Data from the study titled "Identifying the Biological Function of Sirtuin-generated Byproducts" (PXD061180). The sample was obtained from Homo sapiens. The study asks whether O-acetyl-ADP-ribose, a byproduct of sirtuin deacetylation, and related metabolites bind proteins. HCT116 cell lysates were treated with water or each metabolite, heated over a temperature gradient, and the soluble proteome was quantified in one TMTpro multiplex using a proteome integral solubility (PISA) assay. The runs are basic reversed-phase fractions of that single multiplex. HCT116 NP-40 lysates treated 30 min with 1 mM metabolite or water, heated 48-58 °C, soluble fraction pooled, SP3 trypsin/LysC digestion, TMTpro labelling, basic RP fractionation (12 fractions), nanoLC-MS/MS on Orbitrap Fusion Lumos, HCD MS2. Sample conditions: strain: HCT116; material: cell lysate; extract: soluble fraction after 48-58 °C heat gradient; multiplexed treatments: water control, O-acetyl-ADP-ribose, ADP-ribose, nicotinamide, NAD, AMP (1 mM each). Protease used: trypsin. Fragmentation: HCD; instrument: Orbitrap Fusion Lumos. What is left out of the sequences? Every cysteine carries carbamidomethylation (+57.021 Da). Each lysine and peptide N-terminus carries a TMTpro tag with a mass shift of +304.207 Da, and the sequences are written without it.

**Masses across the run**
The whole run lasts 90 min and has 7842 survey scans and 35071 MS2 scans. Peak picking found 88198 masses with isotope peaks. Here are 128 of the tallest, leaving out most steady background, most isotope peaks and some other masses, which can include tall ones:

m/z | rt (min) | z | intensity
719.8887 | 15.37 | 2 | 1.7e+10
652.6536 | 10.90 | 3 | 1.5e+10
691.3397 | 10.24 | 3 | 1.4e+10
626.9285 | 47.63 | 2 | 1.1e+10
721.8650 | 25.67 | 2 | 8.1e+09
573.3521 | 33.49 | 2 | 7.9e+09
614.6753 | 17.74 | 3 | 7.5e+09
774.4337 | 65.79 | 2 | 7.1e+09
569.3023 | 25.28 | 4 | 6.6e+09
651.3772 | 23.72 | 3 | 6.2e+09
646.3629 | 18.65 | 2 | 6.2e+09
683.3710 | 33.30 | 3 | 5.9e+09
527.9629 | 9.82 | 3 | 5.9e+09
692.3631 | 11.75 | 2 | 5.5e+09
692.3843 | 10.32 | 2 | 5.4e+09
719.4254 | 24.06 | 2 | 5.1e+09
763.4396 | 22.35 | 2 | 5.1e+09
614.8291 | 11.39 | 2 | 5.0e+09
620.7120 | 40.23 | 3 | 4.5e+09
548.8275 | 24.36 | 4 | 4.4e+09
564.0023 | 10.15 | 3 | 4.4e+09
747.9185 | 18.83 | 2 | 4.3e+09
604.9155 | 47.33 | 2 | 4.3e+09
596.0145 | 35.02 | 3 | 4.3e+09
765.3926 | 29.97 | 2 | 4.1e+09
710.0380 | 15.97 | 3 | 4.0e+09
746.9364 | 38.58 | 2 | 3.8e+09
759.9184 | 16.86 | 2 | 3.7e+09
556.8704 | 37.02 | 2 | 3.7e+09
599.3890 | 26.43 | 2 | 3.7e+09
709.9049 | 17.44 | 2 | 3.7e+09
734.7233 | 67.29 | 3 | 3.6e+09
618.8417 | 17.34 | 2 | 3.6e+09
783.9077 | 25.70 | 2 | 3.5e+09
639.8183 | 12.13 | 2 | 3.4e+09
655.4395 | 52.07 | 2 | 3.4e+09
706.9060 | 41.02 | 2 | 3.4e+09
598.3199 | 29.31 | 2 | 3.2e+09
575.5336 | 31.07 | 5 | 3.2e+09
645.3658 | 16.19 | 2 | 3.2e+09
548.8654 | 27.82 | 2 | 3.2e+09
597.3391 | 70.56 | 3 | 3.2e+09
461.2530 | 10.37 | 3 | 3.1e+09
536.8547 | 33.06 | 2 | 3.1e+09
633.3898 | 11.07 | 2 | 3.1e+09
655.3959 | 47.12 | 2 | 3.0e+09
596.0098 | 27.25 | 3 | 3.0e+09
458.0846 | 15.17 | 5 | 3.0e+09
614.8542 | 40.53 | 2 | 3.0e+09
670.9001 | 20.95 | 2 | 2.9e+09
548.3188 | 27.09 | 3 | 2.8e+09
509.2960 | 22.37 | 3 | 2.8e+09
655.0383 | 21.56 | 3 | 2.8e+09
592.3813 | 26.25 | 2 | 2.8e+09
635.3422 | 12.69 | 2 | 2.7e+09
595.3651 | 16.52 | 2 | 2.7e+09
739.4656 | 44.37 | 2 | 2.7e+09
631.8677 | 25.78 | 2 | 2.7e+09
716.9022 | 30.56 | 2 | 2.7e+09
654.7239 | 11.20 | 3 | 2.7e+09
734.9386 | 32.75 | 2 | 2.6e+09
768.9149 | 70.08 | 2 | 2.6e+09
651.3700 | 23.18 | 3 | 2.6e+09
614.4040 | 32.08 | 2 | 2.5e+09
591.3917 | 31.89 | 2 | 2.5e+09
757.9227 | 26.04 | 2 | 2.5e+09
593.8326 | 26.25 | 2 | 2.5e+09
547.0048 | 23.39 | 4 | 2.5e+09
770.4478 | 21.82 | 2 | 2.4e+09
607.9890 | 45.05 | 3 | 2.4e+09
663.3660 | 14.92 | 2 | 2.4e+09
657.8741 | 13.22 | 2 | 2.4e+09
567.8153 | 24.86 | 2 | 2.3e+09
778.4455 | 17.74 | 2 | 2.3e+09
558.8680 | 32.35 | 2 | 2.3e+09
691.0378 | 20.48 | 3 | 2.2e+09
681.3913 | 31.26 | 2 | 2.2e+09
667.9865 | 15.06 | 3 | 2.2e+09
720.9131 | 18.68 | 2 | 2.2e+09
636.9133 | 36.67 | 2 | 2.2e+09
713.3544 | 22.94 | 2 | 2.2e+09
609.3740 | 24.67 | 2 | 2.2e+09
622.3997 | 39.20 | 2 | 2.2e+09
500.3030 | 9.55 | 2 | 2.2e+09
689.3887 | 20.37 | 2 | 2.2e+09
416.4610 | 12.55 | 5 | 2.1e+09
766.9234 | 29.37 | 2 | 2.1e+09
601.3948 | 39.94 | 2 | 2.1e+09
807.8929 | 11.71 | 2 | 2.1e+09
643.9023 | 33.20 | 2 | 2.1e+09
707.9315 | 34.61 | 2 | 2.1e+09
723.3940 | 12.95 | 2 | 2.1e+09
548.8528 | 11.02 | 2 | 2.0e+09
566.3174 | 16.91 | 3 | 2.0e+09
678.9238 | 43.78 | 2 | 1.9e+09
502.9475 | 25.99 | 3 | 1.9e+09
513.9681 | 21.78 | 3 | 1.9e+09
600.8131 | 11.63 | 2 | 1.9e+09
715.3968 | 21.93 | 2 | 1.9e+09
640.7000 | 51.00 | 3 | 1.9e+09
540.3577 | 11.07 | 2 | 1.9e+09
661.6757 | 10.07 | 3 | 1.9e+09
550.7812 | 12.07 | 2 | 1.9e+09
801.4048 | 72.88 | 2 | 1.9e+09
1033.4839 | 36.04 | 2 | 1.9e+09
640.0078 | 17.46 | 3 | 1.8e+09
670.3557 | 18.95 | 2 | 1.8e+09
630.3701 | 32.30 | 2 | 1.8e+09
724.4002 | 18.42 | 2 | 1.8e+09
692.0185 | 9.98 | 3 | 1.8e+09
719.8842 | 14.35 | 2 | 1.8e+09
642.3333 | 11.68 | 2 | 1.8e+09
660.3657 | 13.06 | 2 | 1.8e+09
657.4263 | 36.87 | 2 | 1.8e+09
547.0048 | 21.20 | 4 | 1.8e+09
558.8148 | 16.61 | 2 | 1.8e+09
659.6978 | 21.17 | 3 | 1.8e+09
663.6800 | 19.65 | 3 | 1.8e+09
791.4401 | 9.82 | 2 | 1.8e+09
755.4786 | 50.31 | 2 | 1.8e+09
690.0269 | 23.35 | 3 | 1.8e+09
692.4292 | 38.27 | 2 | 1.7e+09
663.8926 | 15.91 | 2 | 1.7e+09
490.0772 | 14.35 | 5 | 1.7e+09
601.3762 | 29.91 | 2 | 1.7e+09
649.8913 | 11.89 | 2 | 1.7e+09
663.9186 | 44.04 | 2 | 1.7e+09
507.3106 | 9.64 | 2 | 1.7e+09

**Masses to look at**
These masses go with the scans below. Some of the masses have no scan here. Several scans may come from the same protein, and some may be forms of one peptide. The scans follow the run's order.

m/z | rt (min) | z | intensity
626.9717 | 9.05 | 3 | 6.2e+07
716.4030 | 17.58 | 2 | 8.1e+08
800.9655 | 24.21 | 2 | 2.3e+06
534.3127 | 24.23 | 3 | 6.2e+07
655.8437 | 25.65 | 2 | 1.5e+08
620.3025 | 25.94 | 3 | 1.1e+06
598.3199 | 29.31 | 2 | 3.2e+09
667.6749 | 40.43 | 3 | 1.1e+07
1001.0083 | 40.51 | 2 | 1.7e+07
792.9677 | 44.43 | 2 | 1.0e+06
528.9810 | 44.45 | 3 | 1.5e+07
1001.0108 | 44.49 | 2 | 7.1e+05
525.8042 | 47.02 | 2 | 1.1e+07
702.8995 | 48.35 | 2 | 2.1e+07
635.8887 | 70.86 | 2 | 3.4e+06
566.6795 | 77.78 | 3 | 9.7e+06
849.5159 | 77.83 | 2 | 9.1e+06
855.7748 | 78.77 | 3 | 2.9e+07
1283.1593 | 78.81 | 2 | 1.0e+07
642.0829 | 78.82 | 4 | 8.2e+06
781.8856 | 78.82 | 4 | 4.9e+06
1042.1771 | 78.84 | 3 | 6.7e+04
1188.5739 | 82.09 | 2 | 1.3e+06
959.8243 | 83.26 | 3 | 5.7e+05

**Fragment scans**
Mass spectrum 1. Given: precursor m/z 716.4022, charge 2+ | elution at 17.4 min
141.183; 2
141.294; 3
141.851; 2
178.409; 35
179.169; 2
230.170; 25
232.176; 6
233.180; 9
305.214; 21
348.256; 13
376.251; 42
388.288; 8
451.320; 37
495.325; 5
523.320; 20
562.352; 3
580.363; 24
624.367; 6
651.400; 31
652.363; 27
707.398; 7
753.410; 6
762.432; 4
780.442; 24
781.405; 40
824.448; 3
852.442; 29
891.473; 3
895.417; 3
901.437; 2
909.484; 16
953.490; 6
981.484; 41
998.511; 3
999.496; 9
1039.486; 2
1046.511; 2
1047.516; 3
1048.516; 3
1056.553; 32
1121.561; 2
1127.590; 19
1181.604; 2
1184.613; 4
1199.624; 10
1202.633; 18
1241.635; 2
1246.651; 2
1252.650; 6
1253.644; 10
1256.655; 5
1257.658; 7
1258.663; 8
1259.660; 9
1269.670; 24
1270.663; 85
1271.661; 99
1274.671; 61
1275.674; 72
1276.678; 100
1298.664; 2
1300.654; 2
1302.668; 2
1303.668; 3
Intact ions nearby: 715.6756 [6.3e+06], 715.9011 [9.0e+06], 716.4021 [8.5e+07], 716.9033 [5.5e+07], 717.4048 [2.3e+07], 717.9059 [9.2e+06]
Fragment assignments: 451.320 = y1, 580.363 = y2, 651.400 = y3, 780.442 = y4, 909.484 = y5, 1056.553 = y6, 376.251 = b1, 523.320 = b2, 652.363 = b3, 781.405 = b4, 852.442 = b5, 981.484 = b6, 562.352 = y2-H2O, 762.432 = y4-H2O, 891.473 = y5-H2O, 348.256 = a1, 495.325 = a2, 624.367 = a3, 753.410 = a4, 824.448 = a5, 953.490 = a6, 707.398 = precursor-H2O^2, 305.214 = cleaved tag
First choice: AFEEAEK
Confidence in the match: 99%

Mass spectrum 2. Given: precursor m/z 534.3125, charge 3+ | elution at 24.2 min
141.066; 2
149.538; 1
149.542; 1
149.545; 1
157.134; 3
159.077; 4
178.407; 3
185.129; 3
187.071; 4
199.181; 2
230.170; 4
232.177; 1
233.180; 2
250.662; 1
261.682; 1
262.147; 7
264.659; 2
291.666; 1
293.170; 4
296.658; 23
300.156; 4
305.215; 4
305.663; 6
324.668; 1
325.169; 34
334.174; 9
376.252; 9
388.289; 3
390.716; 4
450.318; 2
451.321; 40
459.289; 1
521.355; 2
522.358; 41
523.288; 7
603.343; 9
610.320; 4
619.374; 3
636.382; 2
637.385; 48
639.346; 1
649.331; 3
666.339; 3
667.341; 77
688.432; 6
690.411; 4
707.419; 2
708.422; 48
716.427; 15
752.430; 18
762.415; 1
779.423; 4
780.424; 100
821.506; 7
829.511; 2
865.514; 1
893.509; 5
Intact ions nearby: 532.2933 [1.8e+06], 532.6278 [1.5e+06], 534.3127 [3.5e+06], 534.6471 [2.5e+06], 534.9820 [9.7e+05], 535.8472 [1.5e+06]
Fragment assignments: 451.321 = y1, 522.358 = y2, 261.682 = y2^2, 637.385 = y3, 708.422 = y4, 821.506 = y5, 376.252 = b1, 523.288 = b2, 610.320 = b3, 667.341 = b4, 780.424 = b5, 893.509 = b6, 619.374 = y3-H2O, 690.411 = y4-H2O, 459.289 = y6-NH3^2, 603.343 = b4-CH4SO, 649.331 = b4-H2O, 716.427 = b5-CH4SO, 762.415 = b5-H2O, 829.511 = b6-CH4SO, 639.346 = a4, 752.430 = a5, 865.514 = a6, 157.134 = internal-IA-CO, 159.077 = internal-AD-CO, 185.129 = internal-IA, 187.071 = internal-AD, 300.156 = internal-IAD, 305.215 = cleaved tag
First choice: AM[Oxidation]SGLIADAK
Confidence in the match: 99%

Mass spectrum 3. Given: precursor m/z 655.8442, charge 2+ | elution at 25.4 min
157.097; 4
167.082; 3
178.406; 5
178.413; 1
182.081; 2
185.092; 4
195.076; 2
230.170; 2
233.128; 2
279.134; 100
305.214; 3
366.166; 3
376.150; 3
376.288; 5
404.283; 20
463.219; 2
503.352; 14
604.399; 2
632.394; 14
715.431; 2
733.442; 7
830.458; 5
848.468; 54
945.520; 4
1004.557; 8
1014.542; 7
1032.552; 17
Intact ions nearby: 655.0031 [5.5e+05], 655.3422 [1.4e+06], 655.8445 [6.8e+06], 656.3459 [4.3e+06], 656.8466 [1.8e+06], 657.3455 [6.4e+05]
Fragment assignments: 182.081 = y1, 279.134 = y2, 366.166 = y3, 463.219 = y4, 404.283 = b1, 503.352 = b2, 632.394 = b3, 733.442 = b4, 848.468 = b5, 945.520 = b6, 1032.552 = b7, 715.431 = b4-H2O, 830.458 = b5-H2O, 1014.542 = b7-H2O, 376.288 = a1, 604.399 = a3, 1004.557 = a7, 157.097 = internal-PS-CO, 167.082 = internal-PS-H2O, 185.092 = internal-PS, 305.214 = cleaved tag
First choice: VVETDPSPY
Confidence in the match: 99%

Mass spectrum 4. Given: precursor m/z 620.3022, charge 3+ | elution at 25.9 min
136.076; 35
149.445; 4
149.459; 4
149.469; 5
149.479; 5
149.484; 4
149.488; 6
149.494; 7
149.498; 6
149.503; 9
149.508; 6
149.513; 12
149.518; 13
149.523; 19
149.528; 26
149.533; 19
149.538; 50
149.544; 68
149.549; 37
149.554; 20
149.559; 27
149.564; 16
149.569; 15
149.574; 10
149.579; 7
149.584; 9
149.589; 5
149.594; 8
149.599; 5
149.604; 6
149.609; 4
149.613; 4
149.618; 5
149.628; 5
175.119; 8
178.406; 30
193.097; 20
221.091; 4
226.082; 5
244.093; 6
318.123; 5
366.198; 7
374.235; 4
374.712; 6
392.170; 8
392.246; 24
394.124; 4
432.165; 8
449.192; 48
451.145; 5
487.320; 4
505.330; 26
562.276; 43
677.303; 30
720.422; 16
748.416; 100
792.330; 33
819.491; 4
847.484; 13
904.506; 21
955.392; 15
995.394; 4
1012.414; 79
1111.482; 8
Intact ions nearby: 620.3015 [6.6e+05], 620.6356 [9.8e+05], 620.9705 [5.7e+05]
Fragment assignments: 175.119 = y1, 392.170 = y3, 449.192 = y4, 562.276 = y5, 677.303 = y6, 792.330 = y7, 955.392 = y8, 1012.414 = y9, 1111.482 = y10, 392.246 = b1, 505.330 = b2, 748.416 = b4, 847.484 = b5, 904.506 = b6, 318.123 = y2-NH3, 432.165 = y4-NH3, 995.394 = y9-NH3, 487.320 = b2-H2O, 720.422 = a4, 819.491 = a5, 193.097 = internal-GY-CO, 221.091 = internal-GY, 226.082 = internal-NE-H2O, 244.093 = internal-NE, 394.124 = internal-YDD, 451.145 = internal-GYDD, 136.076 = Imm-Y
First choice: SLNEVGYDDIGGCR
Confidence in the match: 99%

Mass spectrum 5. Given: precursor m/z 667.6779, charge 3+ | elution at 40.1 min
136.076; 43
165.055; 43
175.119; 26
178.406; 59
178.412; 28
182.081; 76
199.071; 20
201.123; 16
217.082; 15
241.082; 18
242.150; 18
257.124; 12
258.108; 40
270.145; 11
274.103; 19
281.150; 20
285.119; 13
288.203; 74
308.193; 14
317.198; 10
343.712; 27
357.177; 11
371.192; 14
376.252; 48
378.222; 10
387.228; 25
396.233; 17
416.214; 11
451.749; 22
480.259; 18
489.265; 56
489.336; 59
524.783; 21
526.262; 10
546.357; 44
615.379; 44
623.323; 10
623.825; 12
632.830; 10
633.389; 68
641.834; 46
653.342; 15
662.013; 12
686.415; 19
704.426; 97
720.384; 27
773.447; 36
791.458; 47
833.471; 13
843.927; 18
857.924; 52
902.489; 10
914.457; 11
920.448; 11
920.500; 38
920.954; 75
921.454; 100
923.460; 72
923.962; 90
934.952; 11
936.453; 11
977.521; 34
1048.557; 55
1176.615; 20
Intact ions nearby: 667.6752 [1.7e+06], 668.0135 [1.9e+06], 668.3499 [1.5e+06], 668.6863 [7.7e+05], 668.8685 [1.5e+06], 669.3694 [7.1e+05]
Fragment assignments: 182.081 = y1, 281.150 = y2, 376.252 = b1, 489.336 = b2, 546.357 = b3, 633.389 = b4, 704.426 = b5, 791.458 = b6, 920.500 = b7, 977.521 = b8, 1048.557 = b9, 1176.615 = b10, 615.379 = b4-H2O, 686.415 = b5-H2O, 773.447 = b6-H2O, 902.489 = b7-H2O, 257.124 = internal-GAQ, 258.108 = internal-EGA, 274.103 = internal-SEG, 357.177 = internal-QEV, 371.192 = internal-LQE, 416.214 = internal-QSSL, 136.076 = Imm-Y
First choice: AIGSASEGAQSSLQEVY
Confidence in the match: 99%

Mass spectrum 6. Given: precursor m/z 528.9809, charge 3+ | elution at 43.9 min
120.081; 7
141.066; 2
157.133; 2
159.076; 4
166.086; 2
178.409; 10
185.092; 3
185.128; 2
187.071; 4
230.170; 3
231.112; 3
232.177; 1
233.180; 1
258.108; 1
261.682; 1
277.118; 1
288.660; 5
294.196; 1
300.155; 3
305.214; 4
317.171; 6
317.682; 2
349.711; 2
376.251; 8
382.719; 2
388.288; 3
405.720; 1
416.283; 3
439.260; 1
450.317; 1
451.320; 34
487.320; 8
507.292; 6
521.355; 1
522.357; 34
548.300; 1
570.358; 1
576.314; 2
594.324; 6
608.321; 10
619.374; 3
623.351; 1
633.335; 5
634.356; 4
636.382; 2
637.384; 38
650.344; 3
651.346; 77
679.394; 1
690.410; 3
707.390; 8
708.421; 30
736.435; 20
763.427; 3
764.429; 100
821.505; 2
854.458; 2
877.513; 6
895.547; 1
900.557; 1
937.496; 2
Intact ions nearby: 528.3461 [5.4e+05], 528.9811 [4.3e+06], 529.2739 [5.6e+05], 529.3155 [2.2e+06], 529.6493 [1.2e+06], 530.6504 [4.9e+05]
Compared with scan 2, the neutral mass is about 15.99 Da lighter. The peaks in common include scan 2's b1, y1, y2, y2^2, y3, y4 and y5. Moved by the same mass: that scan's b2 to 507.292, b3 to 594.324, b4 to 651.346, b5 to 764.429, b6 to 877.513.
Fragment assignments: 451.320 = y1, 522.357 = y2, 261.682 = y2^2, 637.384 = y3, 708.421 = y4, 821.505 = y5, 376.251 = b1, 507.292 = b2, 594.324 = b3, 651.346 = b4, 764.429 = b5, 877.513 = b6, 619.374 = y3-H2O, 690.410 = y4-H2O, 576.314 = b3-H2O, 633.335 = b4-H2O, 623.351 = a4, 736.435 = a5, 157.133 = internal-IA-CO, 159.076 = internal-AD-CO, 185.128 = internal-IA, 187.071 = internal-AD, 258.108 = internal-ADA, 300.155 = internal-IAD, 305.214 = cleaved tag
First choice: AMSGLIADAK
Confidence in the match: 99%

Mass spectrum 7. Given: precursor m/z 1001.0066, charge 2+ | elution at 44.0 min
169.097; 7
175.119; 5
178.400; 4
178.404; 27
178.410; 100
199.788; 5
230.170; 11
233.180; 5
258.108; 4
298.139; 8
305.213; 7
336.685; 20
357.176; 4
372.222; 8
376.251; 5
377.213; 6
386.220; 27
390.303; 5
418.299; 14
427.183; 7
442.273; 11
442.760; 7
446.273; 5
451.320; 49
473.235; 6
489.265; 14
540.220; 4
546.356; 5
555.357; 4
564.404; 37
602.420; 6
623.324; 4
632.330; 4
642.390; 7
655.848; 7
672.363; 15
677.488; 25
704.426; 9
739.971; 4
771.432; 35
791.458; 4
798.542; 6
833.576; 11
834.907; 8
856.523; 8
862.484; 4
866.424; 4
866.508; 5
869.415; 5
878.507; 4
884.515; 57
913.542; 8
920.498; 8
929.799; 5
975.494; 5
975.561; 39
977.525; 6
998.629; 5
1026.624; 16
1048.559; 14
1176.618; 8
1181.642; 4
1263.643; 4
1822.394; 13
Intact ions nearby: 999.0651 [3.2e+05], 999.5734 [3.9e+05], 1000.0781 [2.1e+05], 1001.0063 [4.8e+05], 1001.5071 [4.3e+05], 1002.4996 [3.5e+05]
Same neutral mass as scan 5, at another charge, but 4 min later. The peaks in common include scan 5's b1, b3, b5, b6, b7, b8, b9 and b10.
Fragment assignments: 376.251 = b1, 546.356 = b3, 704.426 = b5, 791.458 = b6, 920.498 = b7, 977.525 = b8, 1048.559 = b9, 1176.618 = b10, 1263.643 = b11, 305.213 = cleaved tag
First choice: AIGSASEGAQSSLQEVY
Confidence in the match: 85%

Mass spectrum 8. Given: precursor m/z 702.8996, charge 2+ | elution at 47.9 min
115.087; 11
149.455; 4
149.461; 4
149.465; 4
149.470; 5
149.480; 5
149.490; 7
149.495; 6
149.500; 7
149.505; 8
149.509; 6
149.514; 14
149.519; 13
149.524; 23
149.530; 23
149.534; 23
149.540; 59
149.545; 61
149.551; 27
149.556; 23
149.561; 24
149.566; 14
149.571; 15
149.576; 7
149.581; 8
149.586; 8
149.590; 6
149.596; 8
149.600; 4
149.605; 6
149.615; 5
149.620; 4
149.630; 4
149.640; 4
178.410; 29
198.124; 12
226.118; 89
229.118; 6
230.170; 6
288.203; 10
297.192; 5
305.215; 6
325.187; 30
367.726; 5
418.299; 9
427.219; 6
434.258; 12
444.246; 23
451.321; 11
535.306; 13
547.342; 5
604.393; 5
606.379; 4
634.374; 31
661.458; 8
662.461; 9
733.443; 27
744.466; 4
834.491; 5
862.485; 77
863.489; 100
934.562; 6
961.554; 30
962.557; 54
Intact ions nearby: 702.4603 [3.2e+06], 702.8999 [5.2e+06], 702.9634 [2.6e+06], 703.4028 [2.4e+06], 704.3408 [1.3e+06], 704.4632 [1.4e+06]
Fragment assignments: 444.246 = y4, 434.258 = b1, 535.306 = b2, 634.374 = b3, 733.443 = b4, 862.485 = b5, 961.554 = b6, 427.219 = y4-NH3, 606.379 = a3, 834.491 = a5, 325.187 = internal-VPQ, 305.215 = cleaved tag
First choice: ETVVEVPQVT
Confidence in the match: 99%

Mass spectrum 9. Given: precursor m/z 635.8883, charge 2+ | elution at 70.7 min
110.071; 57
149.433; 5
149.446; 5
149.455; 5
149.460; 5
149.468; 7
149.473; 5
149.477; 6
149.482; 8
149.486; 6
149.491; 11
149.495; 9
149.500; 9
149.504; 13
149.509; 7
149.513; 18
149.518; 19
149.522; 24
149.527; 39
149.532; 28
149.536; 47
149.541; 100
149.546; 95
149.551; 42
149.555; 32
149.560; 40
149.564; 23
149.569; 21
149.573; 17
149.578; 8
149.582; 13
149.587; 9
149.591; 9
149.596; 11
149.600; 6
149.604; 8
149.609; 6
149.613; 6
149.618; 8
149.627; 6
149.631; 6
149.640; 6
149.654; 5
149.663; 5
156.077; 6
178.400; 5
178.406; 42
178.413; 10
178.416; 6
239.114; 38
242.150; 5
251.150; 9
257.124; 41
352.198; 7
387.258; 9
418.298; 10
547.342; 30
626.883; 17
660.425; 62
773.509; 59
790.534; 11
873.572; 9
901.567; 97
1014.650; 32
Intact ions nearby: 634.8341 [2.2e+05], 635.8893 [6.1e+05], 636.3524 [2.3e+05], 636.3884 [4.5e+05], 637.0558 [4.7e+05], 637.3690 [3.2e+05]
Fragment assignments: 257.124 = y2, 418.298 = b1, 547.342 = b2, 660.425 = b3, 773.509 = b4, 901.567 = b5, 1014.650 = b6, 239.114 = y2-H2O, 352.198 = y3-H2O, 873.572 = a5, 626.883 = precursor-H2O^2, 110.071 = Imm-H
First choice: LEILQIHT
Confidence in the match: 98%

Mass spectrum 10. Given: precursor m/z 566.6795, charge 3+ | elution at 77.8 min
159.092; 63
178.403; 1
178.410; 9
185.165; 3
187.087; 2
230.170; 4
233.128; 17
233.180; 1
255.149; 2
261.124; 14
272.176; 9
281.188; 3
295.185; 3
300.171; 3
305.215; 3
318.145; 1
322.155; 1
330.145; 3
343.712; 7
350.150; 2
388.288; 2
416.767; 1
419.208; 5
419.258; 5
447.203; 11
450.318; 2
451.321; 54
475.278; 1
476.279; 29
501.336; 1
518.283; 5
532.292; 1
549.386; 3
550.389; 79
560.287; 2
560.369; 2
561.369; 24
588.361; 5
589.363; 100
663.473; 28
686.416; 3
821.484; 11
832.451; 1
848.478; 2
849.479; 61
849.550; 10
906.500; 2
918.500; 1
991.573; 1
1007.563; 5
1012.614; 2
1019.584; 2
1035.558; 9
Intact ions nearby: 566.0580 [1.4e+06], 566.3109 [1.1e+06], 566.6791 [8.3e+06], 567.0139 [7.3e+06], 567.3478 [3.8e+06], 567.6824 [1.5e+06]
Fragment assignments: 451.321 = y1, 550.389 = y2, 663.473 = y3, 849.550 = y4, 1012.614 = y5, 419.258 = b1, 476.279 = b2, 589.363 = b3, 686.416 = b4, 849.479 = b5, 1035.558 = b6, 416.767 = y4-NH3^2, 832.451 = b5-NH3, 561.369 = a3, 821.484 = a5, 1007.563 = a6, 233.128 = internal-PY-CO, 261.124 = internal-PY, 272.176 = internal-WI-CO, 300.171 = internal-WI, 322.155 = internal-YW-CO, 350.150 = internal-YW, 447.203 = internal-PYW, 560.287 = internal-IPYW, 159.092 = Imm-W, 305.215 = cleaved tag
First choice: NGIPYWIVK
Confidence in the match: 99%

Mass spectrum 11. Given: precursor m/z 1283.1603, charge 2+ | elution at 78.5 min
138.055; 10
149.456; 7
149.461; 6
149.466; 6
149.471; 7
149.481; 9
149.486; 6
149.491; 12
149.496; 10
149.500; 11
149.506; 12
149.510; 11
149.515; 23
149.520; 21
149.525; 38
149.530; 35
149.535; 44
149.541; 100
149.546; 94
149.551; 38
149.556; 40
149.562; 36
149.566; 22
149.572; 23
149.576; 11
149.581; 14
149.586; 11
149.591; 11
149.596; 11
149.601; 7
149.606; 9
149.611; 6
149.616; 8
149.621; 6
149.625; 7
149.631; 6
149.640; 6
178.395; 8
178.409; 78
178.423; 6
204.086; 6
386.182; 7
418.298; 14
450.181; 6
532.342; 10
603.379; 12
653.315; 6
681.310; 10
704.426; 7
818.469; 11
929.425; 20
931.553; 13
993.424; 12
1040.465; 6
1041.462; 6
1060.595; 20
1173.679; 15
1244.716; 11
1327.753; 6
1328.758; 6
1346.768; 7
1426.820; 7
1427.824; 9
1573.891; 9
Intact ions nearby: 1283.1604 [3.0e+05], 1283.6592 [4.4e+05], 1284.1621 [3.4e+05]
Fragment assignments: 450.181 = y3, 993.424 = y8, 418.298 = b1, 532.342 = b2, 603.379 = b3, 704.426 = b4, 818.469 = b5, 931.553 = b6, 1060.595 = b7, 1173.679 = b8, 1244.716 = b9, 386.182 = y3-CH4SO, 929.425 = y8-CH4SO, 1327.753 = b10-H2O, 1426.820 = b11-H2O, 1328.758 = b10-H2O isotope, 1427.824 = b11-H2O isotope
First choice: LNATNIELATVQPGQNFHM[Oxidation]F
Confidence in the match: 90%

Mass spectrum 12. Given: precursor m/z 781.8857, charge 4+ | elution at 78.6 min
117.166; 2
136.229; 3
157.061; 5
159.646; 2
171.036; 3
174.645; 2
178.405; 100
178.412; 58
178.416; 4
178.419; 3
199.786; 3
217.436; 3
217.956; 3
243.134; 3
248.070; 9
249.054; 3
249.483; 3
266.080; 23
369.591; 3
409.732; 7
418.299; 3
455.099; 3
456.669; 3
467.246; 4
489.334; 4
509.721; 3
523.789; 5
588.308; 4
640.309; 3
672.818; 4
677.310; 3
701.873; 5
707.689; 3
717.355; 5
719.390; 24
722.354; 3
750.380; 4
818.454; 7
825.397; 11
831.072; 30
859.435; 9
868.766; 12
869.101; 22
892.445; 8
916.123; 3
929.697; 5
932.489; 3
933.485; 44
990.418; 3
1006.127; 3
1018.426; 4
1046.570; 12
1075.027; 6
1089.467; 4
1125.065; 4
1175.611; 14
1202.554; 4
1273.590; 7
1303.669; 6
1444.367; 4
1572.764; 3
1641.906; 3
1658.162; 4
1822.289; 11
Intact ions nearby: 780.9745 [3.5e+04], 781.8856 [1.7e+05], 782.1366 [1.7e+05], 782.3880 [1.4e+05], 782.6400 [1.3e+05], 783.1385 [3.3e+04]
Fragment assignments: 266.080 = y2, 418.299 = b1, 489.334 = b2, 719.390 = b4, 818.454 = b5, 933.485 = b6, 1046.570 = b7, 1175.611 = b8, 1303.669 = b9, 1075.027 = b17^2, 831.072 = b21^3, 868.766 = b22^3, 892.445 = b23^3, 916.123 = b24^3, 248.070 = y2-H2O, 869.101 = b22^3 isotope
First choice: LADDVDLEQVANETHGHVGADLAALCS
Confidence in the match: 99%

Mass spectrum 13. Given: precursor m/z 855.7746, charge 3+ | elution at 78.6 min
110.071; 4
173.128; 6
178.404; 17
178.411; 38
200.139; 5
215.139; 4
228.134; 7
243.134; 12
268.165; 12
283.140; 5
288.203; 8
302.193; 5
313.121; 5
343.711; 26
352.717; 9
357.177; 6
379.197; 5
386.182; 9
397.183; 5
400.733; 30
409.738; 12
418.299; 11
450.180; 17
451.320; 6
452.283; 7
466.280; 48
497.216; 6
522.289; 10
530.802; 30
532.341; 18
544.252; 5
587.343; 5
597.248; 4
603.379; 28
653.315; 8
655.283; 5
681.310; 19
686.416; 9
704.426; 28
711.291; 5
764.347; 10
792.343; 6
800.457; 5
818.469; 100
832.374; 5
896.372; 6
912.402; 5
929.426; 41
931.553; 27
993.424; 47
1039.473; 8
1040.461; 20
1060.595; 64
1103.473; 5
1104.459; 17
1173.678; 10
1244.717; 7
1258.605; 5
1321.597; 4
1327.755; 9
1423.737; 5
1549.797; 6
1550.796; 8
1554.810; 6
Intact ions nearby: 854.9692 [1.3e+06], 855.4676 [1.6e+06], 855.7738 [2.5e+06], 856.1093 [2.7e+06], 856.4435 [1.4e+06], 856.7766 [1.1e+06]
The same neutral mass as scan 11, in a different charge state and at about the same time. Recurring here: scan 11's b4, b5, b6, b7, b8, b9, y3 and y8.
Fragment assignments: 313.121 = y2, 450.180 = y3, 597.248 = y4, 711.291 = y5, 896.372 = y7, 993.424 = y8, 497.216 = y8^2, 1321.597 = y11, 418.299 = b1, 532.341 = b2, 603.379 = b3, 704.426 = b4, 818.469 = b5, 931.553 = b6, 1060.595 = b7, 1173.678 = b8, 1244.717 = b9, 386.182 = y3-CH4SO, 832.374 = y7-CH4SO, 929.426 = y8-CH4SO, 1104.459 = y9-NH3, 686.416 = b4-H2O, 800.457 = b5-H2O, 1327.755 = b10-H2O, 200.139 = internal-NI-CO, 215.139 = internal-IE-CO, 228.134 = internal-NI, 243.134 = internal-IE, 283.140 = internal-QPG, 357.177 = internal-NIE, 397.183 = internal-PGQN, 544.252 = internal-PGQNF, 681.310 = internal-PGQNFH, 110.071 = Imm-H
First choice: LNATNIELATVQPGQNFHM[Oxidation]F
Confidence in the match: 99%

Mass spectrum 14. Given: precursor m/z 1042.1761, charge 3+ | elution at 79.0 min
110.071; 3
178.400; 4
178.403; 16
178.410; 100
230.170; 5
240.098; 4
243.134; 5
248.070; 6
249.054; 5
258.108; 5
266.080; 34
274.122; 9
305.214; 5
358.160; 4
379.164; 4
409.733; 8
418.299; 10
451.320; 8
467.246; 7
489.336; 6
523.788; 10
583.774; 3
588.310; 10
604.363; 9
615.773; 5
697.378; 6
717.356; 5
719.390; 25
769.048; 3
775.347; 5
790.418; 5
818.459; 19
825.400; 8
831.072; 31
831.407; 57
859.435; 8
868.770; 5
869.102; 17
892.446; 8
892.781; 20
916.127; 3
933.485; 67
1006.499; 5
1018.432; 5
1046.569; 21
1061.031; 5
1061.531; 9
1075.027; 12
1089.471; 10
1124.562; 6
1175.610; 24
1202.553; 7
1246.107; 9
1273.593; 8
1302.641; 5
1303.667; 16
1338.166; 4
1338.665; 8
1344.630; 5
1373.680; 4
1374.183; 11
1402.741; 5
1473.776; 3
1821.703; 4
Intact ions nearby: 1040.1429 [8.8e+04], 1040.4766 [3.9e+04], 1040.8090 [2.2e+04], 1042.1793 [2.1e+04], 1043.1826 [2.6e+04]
The same neutral mass as scan 12, at another charge and at about the same time. Recurring here: scan 12's b4, b5, b6, b7, b8, b9, b17^2 and y2.
Fragment assignments: 266.080 = y2, 379.164 = y3, 418.299 = b1, 489.336 = b2, 604.363 = b3, 719.390 = b4, 818.459 = b5, 933.485 = b6, 1046.569 = b7, 1175.610 = b8, 1303.667 = b9, 1402.741 = b10, 1473.776 = b11, 1006.499 = b16^2, 1075.027 = b17^2, 1124.562 = b18^2, 1246.107 = b21^2, 1302.641 = b22^2, 1338.166 = b23^2, 1373.680 = b24^2, 248.070 = y2-H2O, 358.160 = internal-DLE, 110.071 = Imm-H, 305.214 = cleaved tag, 1338.665 = b23^2 isotope, 1374.183 = b24^2 isotope
First choice: LADDVDLEQVANETHGHVGADLAALCS
Confidence in the match: 99%

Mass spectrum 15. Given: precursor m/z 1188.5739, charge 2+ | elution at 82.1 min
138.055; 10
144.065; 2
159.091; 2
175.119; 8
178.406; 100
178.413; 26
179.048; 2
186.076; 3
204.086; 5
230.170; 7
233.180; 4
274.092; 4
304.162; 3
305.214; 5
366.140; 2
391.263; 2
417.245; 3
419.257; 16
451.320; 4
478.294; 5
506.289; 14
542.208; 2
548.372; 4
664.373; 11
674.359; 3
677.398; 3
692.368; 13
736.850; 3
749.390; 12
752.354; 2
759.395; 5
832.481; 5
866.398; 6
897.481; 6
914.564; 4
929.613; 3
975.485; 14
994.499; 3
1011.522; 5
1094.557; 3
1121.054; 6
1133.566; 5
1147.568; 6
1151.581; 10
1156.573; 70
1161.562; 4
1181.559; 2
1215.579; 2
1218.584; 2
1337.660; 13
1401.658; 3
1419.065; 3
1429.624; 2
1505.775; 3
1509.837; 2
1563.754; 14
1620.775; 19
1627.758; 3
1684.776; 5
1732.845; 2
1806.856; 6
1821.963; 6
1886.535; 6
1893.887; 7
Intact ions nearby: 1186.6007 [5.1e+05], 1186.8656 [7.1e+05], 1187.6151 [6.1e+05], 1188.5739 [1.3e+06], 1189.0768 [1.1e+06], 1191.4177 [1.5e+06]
Fragment assignments: 175.119 = y1, 304.162 = y2, 417.245 = y3, 677.398 = y5, 897.481 = y7, 1011.522 = y8, 1215.579 = y10, 1401.658 = y11, 1627.758 = y13, 1684.776 = y14, 419.257 = b1, 506.289 = b2, 692.368 = b3, 749.390 = b4, 975.485 = b6, 1161.562 = b7, 1218.584 = b8, 994.499 = y8-NH3, 1094.557 = y9-CH4SO, 1151.581 = y10-CH4SO, 1337.660 = y11-CH4SO, 1563.754 = y13-CH4SO, 1620.775 = y14-CH4SO, 1806.856 = y15-CH4SO, 1893.887 = y16-CH4SO, 674.359 = b3-H2O, 391.263 = a1, 478.294 = a2, 664.373 = a3, 1133.566 = a7, 1156.573 = precursor-CH4SO^2, 159.091 = Imm-W, 305.214 = cleaved tag
First choice: NSWGPQ[Deamidated]WGM[Oxidation]NGYFLIER
Confidence in the match: 98%

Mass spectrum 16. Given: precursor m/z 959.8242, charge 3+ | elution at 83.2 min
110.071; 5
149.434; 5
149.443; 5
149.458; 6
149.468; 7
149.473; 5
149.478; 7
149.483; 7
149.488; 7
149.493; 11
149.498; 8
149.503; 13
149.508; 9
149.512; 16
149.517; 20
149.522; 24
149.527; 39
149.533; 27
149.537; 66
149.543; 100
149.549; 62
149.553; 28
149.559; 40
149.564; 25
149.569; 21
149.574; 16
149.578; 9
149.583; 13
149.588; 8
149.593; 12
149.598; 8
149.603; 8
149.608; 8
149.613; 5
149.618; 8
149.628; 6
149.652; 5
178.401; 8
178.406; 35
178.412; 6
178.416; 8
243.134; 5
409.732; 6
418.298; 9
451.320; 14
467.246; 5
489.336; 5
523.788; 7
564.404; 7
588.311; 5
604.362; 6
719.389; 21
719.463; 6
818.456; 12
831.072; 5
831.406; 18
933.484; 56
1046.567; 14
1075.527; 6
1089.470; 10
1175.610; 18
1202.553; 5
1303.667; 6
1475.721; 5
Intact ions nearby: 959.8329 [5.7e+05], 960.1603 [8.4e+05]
Relative to scan 14, this peptide measures about 247.06 Da lighter. Shared peaks include scan 14's b2, b3, b4, b5, b6, b7, b8 and b9.
Fragment assignments: 1475.721 = y15, 418.298 = b1, 489.336 = b2, 604.362 = b3, 719.389 = b4, 818.456 = b5, 933.484 = b6, 1046.567 = b7, 1175.610 = b8, 1303.667 = b9, 110.071 = Imm-H
First choice: LADDVDLEQVANETHGHVGADLAAL
Confidence in the match: 90%

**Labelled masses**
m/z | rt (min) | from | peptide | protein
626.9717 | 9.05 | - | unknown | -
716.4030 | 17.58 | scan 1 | AFEEAEK | VCP
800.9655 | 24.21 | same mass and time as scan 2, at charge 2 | AM[Oxidation]SGLIADAK | PSMA5
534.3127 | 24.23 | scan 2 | AM[Oxidation]SGLIADAK | PSMA5
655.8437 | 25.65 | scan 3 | VVETDPSPY | VCP
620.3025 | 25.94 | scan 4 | SLNEVGYDDIGGCR | VCP
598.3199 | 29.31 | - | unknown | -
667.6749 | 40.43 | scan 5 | AIGSASEGAQSSLQEVY | PSMA5
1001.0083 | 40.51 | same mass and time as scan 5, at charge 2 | AIGSASEGAQSSLQEVY | PSMA5
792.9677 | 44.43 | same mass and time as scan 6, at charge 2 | AMSGLIADAK | PSMA5
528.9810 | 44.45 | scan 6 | AMSGLIADAK | PSMA5
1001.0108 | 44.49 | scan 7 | AIGSASEGAQSSLQEVY | PSMA5
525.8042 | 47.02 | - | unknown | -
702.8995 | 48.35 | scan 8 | ETVVEVPQVT | VCP
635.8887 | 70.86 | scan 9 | LEILQIHT | VCP
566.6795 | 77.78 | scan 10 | NGIPYWIVK | CTSH
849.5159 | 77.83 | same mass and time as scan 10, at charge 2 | NGIPYWIVK | CTSH
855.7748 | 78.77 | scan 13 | LNATNIELATVQPGQNFHM[Oxidation]F | PSMA5
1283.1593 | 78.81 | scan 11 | LNATNIELATVQPGQNFHM[Oxidation]F | PSMA5
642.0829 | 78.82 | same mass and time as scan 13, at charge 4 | LNATNIELATVQPGQNFHM[Oxidation]F | PSMA5
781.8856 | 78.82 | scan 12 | LADDVDLEQVANETHGHVGADLAALCS | VCP
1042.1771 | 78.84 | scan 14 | LADDVDLEQVANETHGHVGADLAALCS | VCP
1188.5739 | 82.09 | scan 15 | NSWGPQ[Deamidated]WGM[Oxidation]NGYFLIER | CTSH
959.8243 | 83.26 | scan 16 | LADDVDLEQVANETHGHVGADLAAL | VCP

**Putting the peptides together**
- Scans 1, 3, 4, 8, 9, 12, 14 and 16: 7 peptides of Transitional endoplasmic reticulum ATPase (VCP, P55072). These scans cover residues 165-173, 197-210, 289-295, 378-385, 390-416 and 466-475 of its 806 residues.
- Scans 2, 5, 6, 7, 11 and 13: 3 peptides of Proteasome subunit alpha type-5 (PSMA5, P28066). These scans cover residues 77-86, 169-185 and 210-229 of its 241 residues.
- Scans 10 and 15: 2 peptides of Pro-cathepsin H (CTSH, P09668). These scans cover residues 292-317 of its 335 residues.